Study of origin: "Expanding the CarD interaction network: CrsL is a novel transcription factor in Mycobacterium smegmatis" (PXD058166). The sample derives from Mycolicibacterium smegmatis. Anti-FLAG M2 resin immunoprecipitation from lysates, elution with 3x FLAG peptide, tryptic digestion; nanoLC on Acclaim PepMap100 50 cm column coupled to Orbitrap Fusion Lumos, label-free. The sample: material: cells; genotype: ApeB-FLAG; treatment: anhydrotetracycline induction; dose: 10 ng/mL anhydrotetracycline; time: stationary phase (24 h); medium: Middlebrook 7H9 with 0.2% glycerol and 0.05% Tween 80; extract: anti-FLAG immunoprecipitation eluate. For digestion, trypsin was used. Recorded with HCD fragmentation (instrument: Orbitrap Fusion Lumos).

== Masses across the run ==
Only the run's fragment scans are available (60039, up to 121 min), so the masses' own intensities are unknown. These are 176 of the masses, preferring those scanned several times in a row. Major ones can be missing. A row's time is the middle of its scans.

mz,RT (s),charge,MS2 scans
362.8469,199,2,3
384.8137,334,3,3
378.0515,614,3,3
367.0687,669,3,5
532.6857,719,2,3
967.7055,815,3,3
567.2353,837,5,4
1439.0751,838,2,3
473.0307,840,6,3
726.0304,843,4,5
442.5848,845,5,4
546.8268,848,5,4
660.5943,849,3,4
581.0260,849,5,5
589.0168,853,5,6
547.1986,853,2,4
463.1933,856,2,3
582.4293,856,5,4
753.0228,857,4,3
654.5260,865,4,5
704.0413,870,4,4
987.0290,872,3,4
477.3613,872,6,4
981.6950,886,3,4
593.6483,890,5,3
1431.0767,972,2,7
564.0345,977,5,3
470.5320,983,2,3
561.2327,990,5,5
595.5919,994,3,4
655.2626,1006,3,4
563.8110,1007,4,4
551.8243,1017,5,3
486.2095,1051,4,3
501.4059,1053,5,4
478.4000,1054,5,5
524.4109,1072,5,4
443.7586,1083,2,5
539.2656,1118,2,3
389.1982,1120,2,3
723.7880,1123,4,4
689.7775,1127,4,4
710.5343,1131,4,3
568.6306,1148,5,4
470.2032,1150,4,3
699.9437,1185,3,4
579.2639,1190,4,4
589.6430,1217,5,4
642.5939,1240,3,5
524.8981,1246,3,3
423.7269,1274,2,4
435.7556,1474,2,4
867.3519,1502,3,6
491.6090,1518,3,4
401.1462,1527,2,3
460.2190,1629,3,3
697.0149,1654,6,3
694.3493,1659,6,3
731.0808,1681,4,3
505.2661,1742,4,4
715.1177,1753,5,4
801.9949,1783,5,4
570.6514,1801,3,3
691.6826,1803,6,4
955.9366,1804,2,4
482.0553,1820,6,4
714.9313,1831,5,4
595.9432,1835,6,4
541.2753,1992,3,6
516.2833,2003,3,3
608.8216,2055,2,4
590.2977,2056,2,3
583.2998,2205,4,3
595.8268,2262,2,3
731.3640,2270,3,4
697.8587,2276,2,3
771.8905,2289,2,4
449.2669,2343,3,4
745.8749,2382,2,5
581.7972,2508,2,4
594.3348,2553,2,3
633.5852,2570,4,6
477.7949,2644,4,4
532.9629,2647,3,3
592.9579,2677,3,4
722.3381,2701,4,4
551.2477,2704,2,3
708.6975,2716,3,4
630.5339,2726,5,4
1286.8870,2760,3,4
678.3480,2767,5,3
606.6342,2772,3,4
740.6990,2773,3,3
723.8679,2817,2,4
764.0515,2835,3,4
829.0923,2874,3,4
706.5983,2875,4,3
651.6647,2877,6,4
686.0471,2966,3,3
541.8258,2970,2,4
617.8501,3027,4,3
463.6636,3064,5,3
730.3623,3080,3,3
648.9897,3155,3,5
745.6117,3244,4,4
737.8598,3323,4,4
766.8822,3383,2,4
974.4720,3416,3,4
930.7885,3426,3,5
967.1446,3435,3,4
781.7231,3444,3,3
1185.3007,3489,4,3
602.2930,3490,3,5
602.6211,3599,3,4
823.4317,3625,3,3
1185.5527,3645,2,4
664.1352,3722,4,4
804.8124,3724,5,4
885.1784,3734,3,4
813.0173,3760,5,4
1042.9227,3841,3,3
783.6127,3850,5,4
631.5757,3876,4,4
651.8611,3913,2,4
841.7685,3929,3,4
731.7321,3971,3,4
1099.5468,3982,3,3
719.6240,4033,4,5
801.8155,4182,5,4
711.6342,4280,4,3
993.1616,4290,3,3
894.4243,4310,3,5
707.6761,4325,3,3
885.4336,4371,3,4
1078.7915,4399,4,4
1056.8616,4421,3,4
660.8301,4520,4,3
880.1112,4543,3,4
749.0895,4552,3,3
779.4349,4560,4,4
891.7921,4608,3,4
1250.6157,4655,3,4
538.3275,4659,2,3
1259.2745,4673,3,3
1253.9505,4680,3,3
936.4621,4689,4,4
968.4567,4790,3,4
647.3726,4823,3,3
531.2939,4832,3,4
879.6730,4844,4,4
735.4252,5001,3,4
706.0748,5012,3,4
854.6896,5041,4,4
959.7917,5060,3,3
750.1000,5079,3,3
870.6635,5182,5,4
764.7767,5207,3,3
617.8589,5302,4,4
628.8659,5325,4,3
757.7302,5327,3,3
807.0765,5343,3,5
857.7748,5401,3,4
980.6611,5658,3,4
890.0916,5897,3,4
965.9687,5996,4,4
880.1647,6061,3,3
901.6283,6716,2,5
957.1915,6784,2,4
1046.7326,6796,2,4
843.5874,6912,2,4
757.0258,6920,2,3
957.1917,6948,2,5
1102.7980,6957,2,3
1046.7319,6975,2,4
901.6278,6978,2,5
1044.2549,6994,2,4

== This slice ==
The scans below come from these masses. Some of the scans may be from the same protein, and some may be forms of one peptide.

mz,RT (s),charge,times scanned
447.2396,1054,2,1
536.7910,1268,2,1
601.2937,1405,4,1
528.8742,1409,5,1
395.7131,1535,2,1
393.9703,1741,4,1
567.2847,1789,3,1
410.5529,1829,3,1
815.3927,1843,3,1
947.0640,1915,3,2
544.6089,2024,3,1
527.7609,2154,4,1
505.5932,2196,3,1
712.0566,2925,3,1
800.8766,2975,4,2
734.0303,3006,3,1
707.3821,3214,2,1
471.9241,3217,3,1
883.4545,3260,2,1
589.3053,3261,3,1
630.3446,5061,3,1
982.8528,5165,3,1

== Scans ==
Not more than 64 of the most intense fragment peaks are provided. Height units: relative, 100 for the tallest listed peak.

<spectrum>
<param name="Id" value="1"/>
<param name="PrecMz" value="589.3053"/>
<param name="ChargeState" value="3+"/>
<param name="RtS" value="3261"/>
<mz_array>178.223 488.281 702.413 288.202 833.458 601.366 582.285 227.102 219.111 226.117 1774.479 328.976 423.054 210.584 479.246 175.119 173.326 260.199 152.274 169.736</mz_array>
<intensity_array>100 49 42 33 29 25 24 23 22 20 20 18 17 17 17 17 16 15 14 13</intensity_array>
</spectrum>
Peptide call: TSTGTGLVSEMTLAELR
Chance of being right: 0.90
From: Glycerophosphoryl diester phosphodiesterase (glpQ1, I7GFR9)
Labelled peaks:
  175.119 y1
  288.202 y2
  488.281 y4
  601.366 y5
  702.413 y6
  833.458 y7

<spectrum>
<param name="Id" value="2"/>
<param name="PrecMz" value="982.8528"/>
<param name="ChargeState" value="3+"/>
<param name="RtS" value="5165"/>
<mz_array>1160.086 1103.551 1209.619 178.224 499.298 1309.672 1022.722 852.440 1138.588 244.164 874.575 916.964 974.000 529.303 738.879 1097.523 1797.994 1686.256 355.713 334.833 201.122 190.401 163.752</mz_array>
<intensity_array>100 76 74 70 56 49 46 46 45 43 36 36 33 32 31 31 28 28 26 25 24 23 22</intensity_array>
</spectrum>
Peptide call: VGTASLVLEMIEAGVPFRDFSLDNPIR
Chance of being right: 0.90
From: Pup--protein ligase (pafA, A0QZ42)
Labelled peaks:
  499.298 y4
  738.879 y12^2
  852.440 y15^2
  916.964 y16^2
  1103.551 y19^2
  1160.086 y20^2
  1209.619 y21^2
  1309.672 y23^2
  529.303 b6
  201.122 SL internal

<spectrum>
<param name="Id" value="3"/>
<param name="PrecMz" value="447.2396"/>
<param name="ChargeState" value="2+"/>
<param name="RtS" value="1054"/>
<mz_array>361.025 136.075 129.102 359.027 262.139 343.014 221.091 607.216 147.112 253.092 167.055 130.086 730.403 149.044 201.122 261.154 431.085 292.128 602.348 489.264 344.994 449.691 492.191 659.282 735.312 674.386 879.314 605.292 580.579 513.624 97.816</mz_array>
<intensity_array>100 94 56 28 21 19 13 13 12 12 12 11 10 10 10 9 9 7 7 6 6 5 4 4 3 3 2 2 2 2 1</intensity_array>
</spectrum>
Peptide call: YGALVENK
Chance of being right: 0.99
From: Glycerophosphoryl diester phosphodiesterase (glpQ1, I7GFR9)
Labelled peaks:
  147.112 y1
  261.154 y2
  489.264 y4
  602.348 y5
  730.403 y7
  221.091 b2
  292.128 b3
  129.102 y1-H2O
  130.086 y1-NH3
  136.075 imm Y

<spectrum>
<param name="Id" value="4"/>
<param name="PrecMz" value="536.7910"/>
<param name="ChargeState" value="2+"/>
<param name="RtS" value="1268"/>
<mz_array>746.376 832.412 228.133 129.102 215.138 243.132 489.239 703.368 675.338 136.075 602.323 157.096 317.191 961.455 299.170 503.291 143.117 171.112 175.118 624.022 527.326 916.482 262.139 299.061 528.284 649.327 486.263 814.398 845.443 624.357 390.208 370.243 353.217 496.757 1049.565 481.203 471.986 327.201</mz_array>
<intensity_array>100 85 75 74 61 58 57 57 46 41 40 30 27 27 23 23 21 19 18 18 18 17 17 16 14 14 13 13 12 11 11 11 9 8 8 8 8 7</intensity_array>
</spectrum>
Peptide call: GVAVAGDISQR
Chance of being right: 0.99
From: Short-chain dehydrogenase/reductase SDR (MSMEI_5743, I7G970)
Labelled peaks:
  175.118 y1
  390.208 y3
  503.291 y4
  675.338 y6
  746.376 y7
  845.443 y8
  916.482 y9
  157.096 b2
  228.133 b3
  327.201 b4
  486.263 y4-NH3
  129.102 a2
  299.170 AVAG internal
Another precursor seems to contribute: IEETLGDAAR, 2+, precursor 537.77. Ions: b2 243.132, y3 317.191, y5 489.239, y6 602.323, y7 703.368, y8 832.412, y9 961.455

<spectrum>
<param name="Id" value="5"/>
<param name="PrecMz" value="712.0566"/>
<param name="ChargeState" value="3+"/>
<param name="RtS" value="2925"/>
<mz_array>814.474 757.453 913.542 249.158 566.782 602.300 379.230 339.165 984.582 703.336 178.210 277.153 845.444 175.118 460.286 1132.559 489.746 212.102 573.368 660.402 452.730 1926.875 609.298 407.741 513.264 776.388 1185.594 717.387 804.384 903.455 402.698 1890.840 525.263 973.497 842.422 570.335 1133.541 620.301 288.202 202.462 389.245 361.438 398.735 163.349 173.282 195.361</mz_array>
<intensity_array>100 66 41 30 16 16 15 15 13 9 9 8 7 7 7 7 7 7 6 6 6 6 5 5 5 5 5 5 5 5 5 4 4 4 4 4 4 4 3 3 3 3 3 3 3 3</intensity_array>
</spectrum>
Peptide call: YLGGSAATTVGATAVGPSIATLR
Chance of being right: 0.99
From: Glycerophosphoryl diester phosphodiesterase (glpQ1, I7GFR9)
Labelled peaks:
  175.118 y1
  288.202 y2
  389.245 y3
  460.286 y4
  573.368 y5
  660.402 y6
  757.453 y7
  379.230 y7^2
  814.474 y8
  407.741 y8^2
  913.542 y9
  984.582 y10
  277.153 b2
  620.301 b7
  398.735 y8-H2O^2
  703.336 b8-H2O
  804.384 b9-H2O
  903.455 b10-H2O
  1132.559 b13-H2O
  249.158 a2

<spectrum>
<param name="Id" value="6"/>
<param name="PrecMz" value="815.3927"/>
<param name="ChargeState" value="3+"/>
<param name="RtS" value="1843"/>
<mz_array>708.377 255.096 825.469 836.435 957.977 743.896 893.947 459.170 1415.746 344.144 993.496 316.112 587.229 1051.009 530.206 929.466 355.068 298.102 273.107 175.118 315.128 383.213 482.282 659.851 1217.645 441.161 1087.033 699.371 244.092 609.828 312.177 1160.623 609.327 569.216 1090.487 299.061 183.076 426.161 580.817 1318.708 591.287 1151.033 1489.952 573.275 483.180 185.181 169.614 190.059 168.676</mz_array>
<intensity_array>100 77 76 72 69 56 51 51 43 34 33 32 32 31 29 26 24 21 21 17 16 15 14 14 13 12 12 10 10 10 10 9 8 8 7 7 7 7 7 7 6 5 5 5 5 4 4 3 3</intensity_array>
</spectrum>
Peptide call: (+42.01)-TEADAGADGQAPTGPTHPFVVAHR
Chance of being right: 0.99
From: Glycerophosphoryl diester phosphodiesterase (glpQ1, I7GFR9)
Labelled peaks:
  175.118 y1
  312.177 y2
  383.213 y3
  482.282 y4
  825.469 y7
  1160.623 y10
  580.817 y10^2
  1217.645 y11
  609.327 y11^2
  659.851 y12^2
  1415.746 y13
  708.377 y13^2
  743.896 y14^2
  836.435 y16^2
  893.947 y17^2
  929.466 y18^2
  957.977 y19^2
  993.496 y20^2
  1051.009 y21^2
  273.107 b2
  344.144 b3
  459.170 b4
  530.206 b5
  587.229 b6
  699.371 y13-H2O^2
  255.096 b2-H2O
  441.161 b4-H2O
  569.216 b6-H2O
  244.092 DAG internal
  298.102 EAD-H2O internal
  315.128 ADAG internal
  316.112 EAD internal
  591.287 PTGPTH internal
  609.828 y11^2 13C

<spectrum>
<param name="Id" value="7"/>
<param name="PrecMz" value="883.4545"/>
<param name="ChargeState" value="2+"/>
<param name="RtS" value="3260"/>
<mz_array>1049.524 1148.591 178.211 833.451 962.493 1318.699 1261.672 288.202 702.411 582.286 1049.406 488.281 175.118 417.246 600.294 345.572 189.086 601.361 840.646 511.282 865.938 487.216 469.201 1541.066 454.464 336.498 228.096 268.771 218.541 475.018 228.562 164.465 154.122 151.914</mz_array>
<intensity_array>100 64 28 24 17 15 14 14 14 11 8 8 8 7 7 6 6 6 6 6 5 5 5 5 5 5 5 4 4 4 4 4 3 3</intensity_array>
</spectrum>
The same neutral mass as scan 1, in a different charge state and at about the same time. Recurring here: scan 1's y1, y2, y4, y5, y6 and y7.
Peptide call: TSTGTGLVSEMTLAELR
Chance of being right: 0.99
From: Glycerophosphoryl diester phosphodiesterase (glpQ1, I7GFR9)
Labelled peaks:
  175.118 y1
  288.202 y2
  417.246 y3
  488.281 y4
  601.361 y5
  702.411 y6
  833.451 y7
  962.493 y8
  1049.524 y9
  1148.591 y10
  1261.672 y11
  1318.699 y12
  189.086 b2
  487.216 b6-H2O
  600.294 b7-H2O

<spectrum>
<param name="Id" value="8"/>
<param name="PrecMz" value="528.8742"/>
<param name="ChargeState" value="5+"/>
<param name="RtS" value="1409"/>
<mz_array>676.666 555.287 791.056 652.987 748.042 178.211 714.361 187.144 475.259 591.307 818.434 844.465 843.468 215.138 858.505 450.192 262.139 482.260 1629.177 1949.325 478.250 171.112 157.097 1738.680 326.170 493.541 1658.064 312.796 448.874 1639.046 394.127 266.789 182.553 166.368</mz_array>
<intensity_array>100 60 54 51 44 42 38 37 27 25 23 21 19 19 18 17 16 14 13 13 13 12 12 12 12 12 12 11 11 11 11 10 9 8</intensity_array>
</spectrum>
Peptide call: LGVETIAVDRYENAPGHQVAHHAR
Chance of being right: 0.90
From: Formate-dependent phosphoribosylglycinamide formyltransferase (purT, A0R2Y2)
Labelled peaks:
  591.307 y5
  818.434 y7
  478.250 y8^2
  555.287 y10^2
  652.987 y17^3
  676.666 y18^3
  714.361 y19^3
  748.042 y20^3
  791.056 y21^3
  171.112 b2
  482.260 b5-H2O
  157.097 GV internal
  187.144 TI-CO internal
  215.138 TI internal

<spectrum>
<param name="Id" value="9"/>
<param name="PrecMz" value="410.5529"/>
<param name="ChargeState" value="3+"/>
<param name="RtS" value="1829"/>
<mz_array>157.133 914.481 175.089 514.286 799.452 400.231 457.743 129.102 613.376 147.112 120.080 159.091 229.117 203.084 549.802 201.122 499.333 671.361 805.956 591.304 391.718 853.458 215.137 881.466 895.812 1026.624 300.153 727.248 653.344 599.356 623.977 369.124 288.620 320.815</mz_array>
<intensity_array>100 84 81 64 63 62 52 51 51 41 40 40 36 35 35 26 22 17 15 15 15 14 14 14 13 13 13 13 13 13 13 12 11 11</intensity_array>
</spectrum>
Peptide call: MALDWNRPVK
Chance of being right: 0.99
From: Glycerophosphoryl diester phosphodiesterase (glpQ1, I7GFR9)
Labelled peaks:
  147.112 y1
  499.333 y4
  613.376 y5
  799.452 y6
  400.231 y6^2
  914.481 y7
  457.743 y7^2
  514.286 y8^2
  549.802 y9^2
  203.084 b2
  129.102 y1-H2O
  391.718 y6-NH3^2
  175.089 a2
  201.122 LD-CO internal
  229.117 LD internal
  300.153 ALD internal
  159.091 imm W

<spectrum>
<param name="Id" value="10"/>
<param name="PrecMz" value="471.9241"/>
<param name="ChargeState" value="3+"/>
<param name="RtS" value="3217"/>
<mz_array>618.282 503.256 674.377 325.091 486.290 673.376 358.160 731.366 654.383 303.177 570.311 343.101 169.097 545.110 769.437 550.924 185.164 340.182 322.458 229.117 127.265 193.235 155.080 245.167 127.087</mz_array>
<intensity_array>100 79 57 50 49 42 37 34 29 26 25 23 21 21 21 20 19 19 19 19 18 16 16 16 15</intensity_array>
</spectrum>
Peptide call: VLEDLLIDAEQR
Chance of being right: 0.90
From: Pup--protein ligase (pafA, A0QZ42)
Labelled peaks:
  303.177 y2
  503.256 y4
  618.282 y5
  731.366 y6
  570.311 b5
  185.164 a2
  358.160 LED internal

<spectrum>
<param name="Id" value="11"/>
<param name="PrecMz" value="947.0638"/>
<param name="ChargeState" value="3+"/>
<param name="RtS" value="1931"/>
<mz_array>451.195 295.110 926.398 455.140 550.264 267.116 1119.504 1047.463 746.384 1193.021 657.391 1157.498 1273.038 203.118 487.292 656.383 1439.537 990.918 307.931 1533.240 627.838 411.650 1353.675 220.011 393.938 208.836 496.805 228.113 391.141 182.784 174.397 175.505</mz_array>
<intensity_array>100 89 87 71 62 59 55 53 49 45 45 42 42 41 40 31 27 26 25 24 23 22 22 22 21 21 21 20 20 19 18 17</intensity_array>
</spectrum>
Peptide call: unidentified

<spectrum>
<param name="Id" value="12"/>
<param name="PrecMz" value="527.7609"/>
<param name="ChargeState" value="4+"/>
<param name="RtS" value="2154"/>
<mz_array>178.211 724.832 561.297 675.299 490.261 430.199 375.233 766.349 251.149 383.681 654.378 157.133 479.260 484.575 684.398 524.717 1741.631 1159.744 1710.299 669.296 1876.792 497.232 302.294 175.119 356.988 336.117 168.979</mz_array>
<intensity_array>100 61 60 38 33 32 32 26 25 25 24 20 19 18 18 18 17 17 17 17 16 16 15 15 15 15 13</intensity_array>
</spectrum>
Peptide call: IHDLPEDERDEVVADLSR
Chance of being right: 0.90
From: histidine kinase (MSMEG_0246, A0QP22)
Labelled peaks:
  175.119 y1
  375.233 y3
  490.261 y4
  561.297 y5
  251.149 b2
  479.260 b4
  675.299 b11^2
  724.832 b12^2

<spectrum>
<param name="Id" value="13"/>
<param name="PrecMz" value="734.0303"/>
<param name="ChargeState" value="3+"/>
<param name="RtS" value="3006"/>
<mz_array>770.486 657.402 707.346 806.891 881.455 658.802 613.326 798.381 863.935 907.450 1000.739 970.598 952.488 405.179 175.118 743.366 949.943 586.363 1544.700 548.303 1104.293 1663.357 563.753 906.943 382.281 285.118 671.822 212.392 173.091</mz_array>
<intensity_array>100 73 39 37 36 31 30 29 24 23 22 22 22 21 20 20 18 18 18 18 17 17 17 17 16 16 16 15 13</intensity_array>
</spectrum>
Peptide call: ATTNSLQAAQDFAANAAHELR
Chance of being right: 0.90
From: histidine kinase (MSMEG_0246, A0QP22)
Labelled peaks:
  175.118 y1
  881.455 y8
  952.488 y9
  671.822 y12^2
  707.346 y13^2
  806.891 y15^2
  906.943 y17^2
  173.091 b2
  798.381 y15-NH3^2
  907.450 y17^2 13C

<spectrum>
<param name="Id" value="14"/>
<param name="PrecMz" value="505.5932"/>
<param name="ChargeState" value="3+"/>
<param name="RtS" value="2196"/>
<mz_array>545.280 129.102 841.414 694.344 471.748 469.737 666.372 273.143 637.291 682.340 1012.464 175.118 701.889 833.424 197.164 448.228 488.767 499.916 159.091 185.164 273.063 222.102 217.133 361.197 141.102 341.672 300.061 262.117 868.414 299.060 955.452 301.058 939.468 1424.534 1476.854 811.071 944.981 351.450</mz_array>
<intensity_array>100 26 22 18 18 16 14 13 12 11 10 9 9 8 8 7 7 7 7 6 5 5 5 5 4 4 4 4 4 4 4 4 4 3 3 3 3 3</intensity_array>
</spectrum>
Peptide call: KLNFGSWHPSWR
Chance of being right: 0.99
From: Glycerophosphoryl diester phosphodiesterase (glpQ1, I7GFR9)
Labelled peaks:
  175.118 y1
  361.197 y2
  448.228 y3
  545.280 y4
  273.143 y4^2
  682.340 y5
  341.672 y5^2
  868.414 y6
  955.452 y7
  1012.464 y8
  637.291 y10^2
  833.424 b7
  499.916 p-NH3^3
  262.117 NF internal
  159.091 imm W

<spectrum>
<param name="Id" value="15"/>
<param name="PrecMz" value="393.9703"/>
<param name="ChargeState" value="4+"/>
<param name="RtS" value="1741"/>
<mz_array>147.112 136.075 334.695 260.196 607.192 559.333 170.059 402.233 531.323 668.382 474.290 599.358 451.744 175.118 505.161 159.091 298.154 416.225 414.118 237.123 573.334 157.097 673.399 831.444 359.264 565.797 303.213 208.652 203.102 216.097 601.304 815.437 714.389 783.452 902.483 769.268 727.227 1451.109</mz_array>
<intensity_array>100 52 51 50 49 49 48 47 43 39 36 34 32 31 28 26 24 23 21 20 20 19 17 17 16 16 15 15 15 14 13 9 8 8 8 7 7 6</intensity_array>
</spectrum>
Peptide call: ISQLDLAYHDIKR as its M+1 isotope
Chance of being right: 0.99
From: Pup--protein ligase (pafA, A0QZ42)
Labelled peaks:
  175.118 y1
  303.213 y2
  208.652 y3^2
  531.323 y4
  668.382 y5
  334.695 y5^2
  831.444 y6
  416.225 y6^2
  902.483 y7
  451.744 y7^2
  565.797 y9^2
  136.075 imm Y

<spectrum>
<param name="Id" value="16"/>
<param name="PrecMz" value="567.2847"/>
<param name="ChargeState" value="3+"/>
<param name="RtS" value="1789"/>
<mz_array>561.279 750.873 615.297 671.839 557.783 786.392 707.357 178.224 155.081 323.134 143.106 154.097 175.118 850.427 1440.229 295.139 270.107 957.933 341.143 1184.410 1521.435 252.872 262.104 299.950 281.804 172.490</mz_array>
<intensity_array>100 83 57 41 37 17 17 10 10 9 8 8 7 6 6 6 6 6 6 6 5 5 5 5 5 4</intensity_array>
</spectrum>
Peptide call: QASALDIQREYYSR
Chance of being right: 0.99
From: Pup--protein ligase (pafA, A0QZ42)
Labelled peaks:
  175.118 y1
  557.783 y8^2
  615.297 y9^2
  671.839 y10^2
  707.357 y11^2
  750.873 y12^2
  786.392 y13^2
  270.107 b3-NH3
  341.143 b4-NH3
  561.279 p-H2O^3

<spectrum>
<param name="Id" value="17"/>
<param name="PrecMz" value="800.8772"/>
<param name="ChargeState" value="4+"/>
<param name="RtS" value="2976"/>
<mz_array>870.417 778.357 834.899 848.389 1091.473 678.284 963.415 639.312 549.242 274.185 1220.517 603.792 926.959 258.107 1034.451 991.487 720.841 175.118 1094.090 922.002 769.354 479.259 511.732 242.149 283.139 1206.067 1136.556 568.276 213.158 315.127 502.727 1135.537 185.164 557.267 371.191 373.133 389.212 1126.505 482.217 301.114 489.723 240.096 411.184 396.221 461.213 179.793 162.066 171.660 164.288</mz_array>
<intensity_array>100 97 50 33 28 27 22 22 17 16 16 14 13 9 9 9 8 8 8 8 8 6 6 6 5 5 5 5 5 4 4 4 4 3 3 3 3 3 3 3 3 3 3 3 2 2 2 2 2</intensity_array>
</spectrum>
Peptide call: GASADRPEHTLAAYDLALQEGADGLEC(+57.02)DVR
Chance of being right: 0.99
From: Glycerophosphoryl diester phosphodiesterase (glpQ1, I7GFR9)
Labelled peaks:
  175.118 y1
  274.185 y2
  389.212 y3
  549.242 y4
  678.284 y5
  848.389 y7
  963.415 y8
  1034.451 y9
  1091.473 y10
  1220.517 y11
  461.213 b9^2
  511.732 b10^2
  1135.537 b11
  568.276 b11^2
  603.792 b12^2
  639.312 b13^2
  720.841 b14^2
  778.357 b15^2
  834.899 b16^2
  870.417 b17^2
  926.959 b18^2
  502.727 b10-H2O^2
  769.354 b15-H2O^2
  240.096 QE-H2O internal
  242.149 LQ internal
  258.107 QE internal
  301.114 GADG internal
  315.127 QEG internal
  371.191 LQE internal
  373.133 EGAD internal

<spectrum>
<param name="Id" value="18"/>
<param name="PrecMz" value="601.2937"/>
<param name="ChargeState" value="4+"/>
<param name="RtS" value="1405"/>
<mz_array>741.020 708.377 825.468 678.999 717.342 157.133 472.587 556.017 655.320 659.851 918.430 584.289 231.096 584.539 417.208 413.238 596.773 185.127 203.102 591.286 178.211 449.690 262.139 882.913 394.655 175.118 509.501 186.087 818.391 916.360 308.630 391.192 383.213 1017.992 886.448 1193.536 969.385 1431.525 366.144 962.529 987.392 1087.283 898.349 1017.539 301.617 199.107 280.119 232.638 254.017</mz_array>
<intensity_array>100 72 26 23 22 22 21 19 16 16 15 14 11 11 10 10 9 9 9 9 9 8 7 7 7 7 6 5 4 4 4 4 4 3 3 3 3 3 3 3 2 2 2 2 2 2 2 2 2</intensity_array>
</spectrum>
Relative to scan 6, the neutral mass is about 42.01 Da lighter. Shared peaks include that scan's y1, y3, y7, y12^2 and y13^2. Shifted by that mass: scan 6's b2 to 231.096.
Peptide call: TEADAGADGQAPTGPTHPFVVAHR
Chance of being right: 0.90
From: Glycerophosphoryl diester phosphodiesterase (glpQ1, I7GFR9)
Labelled peaks:
  175.118 y1
  383.213 y3
  825.468 y7
  413.238 y7^2
  962.529 y8
  659.851 y12^2
  708.377 y13^2
  472.587 y13^3
  231.096 b2
  916.360 b10
  987.392 b11
  898.349 b10-H2O
  969.385 b11-H2O
  203.102 a2
  591.286 PTGPTH internal

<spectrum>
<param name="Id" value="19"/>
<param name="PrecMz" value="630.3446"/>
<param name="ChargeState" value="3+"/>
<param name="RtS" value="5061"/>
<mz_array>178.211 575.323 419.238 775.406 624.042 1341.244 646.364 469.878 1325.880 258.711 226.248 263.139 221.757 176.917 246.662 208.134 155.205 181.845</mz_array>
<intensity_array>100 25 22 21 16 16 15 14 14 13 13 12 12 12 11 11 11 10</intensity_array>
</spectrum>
Peptide call: VGTASLVLEMIEAGVPFR
Chance of being right: 0.60
From: Pup--protein ligase (pafA, A0QZ42), if the peptide is right
Labelled peaks:
  419.238 y3
  575.323 y5
  646.364 y6
  775.406 y7

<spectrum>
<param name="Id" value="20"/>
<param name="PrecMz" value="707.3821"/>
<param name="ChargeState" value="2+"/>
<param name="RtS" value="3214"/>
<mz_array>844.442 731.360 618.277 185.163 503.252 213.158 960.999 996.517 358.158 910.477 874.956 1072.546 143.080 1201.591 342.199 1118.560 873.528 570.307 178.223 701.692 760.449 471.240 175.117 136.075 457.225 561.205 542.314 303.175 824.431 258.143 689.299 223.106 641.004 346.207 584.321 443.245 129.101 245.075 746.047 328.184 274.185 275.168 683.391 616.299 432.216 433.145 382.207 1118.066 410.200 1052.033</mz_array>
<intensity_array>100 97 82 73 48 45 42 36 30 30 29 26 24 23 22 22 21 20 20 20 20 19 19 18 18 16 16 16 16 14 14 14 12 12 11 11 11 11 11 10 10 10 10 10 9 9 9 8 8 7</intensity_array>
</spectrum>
Same neutral mass as scan 10, at another charge and at about the same time. Recurring here: that scan's b5, y2, y4, y5 and y6.
Peptide call: VLEDLLIDAEQR
Chance of being right: 0.99
From: Pup--protein ligase (pafA, A0QZ42)
Labelled peaks:
  175.117 y1
  303.175 y2
  432.216 y3
  503.252 y4
  618.277 y5
  731.360 y6
  844.442 y7
  1072.546 y9
  1201.591 y10
  213.158 b2
  342.199 b3
  457.225 b4
  570.307 b5
  683.391 b6
  185.163 a2
  542.314 a5
  245.075 ED internal
  358.158 LED internal
  471.240 LEDL internal

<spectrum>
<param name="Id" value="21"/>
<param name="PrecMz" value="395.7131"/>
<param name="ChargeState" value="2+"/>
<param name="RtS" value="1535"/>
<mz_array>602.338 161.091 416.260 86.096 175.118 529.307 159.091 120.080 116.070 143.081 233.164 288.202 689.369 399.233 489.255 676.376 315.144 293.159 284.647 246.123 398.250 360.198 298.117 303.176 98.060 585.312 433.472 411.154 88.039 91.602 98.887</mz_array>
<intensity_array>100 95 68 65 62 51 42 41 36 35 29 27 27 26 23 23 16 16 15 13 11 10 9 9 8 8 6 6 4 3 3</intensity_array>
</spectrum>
Peptide call: no reliable match

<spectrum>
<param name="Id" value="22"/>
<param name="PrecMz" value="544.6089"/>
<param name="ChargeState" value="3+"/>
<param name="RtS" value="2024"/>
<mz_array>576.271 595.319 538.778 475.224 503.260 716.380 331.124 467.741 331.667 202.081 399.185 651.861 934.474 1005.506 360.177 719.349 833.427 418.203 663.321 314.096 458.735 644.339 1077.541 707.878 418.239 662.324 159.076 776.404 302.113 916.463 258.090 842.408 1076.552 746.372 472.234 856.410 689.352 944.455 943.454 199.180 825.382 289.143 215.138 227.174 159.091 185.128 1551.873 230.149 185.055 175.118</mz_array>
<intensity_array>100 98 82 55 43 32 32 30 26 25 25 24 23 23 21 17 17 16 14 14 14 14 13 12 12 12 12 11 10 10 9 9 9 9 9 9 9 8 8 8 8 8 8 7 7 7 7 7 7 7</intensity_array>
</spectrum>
Peptide call: TKDWLQNGLTGAGRD
Chance of being right: 0.99
From: Glycerophosphoryl diester phosphodiesterase (glpQ1, I7GFR9)
Labelled peaks:
  418.203 y4
  475.224 y5
  576.271 y6
  689.352 y7
  746.372 y8
  230.149 b2
  644.339 b5
  943.454 b8
  472.234 b8^2
  842.408 y9-H2O
  663.321 b13-NH3^2
  159.091 imm W
  944.455 b8 13C
Another precursor seems to contribute: SNEILAATGIDKNMR, 3+, precursor 544.95. Ions: y1 175.118, b2 202.081, b3 331.124, y6 776.404, y7 833.427, y8 934.474, y9 1005.506, y10 1076.552

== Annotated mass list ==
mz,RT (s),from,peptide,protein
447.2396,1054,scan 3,YGALVENK,glpQ1
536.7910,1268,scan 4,GVAVAGDISQR,Short-chain dehydrogenase/reductase SDR (I7G970)
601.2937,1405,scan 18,TEADAGADGQAPTGPTHPFVVAHR,glpQ1
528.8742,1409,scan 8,LGVETIAVDRYENAPGHQVAHHAR,purT
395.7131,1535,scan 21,unlabelled,-
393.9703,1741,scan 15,ISQLDLAYHDIKR as its M+1 isotope,pafA
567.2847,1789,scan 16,QASALDIQREYYSR,pafA
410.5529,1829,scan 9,MALDWNRPVK,glpQ1
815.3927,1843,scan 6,(+42.01)-TEADAGADGQAPTGPTHPFVVAHR,glpQ1
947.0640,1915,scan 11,unlabelled,-
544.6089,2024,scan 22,TKDWLQNGLTGAGRD,glpQ1
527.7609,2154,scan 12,IHDLPEDERDEVVADLSR,histidine kinase (A0QP22)
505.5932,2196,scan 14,KLNFGSWHPSWR,glpQ1
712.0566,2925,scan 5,YLGGSAATTVGATAVGPSIATLR,glpQ1
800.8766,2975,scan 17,GASADRPEHTLAAYDLALQEGADGLEC(+57.02)DVR,glpQ1
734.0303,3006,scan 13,ATTNSLQAAQDFAANAAHELR,histidine kinase (A0QP22)
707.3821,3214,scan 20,VLEDLLIDAEQR,pafA
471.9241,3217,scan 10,VLEDLLIDAEQR,pafA
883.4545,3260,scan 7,TSTGTGLVSEMTLAELR,glpQ1
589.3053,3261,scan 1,TSTGTGLVSEMTLAELR,glpQ1
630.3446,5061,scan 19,VGTASLVLEMIEAGVPFR (uncertain),"pafA, if the peptide is right"
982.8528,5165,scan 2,VGTASLVLEMIEAGVPFRDFSLDNPIR,pafA

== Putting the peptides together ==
- Scans 1, 3, 5, 6, 7, 9, 14, 17, 18 and 22: 8 peptides of Glycerophosphoryl diester phosphodiesterase (glpQ1, I7GFR9). These scans cover residues 2-55, 73-101, 120-129, 140-147, 199-221 and 267-281 of its 281 residues.
- Scans 2, 10, 15, 16 and 20: 4 peptides of Pup--protein ligase (pafA, A0QZ42). These scans cover residues 85-96, 224-250, 272-285 and 350-362 of its 452 residues. Scan 19 may belong here too.
- Scans 12 and 13: 2 peptides of histidine kinase (MSMEG_0246, A0QP22). These scans cover residues 218-238 and 253-270 of its 450 residues.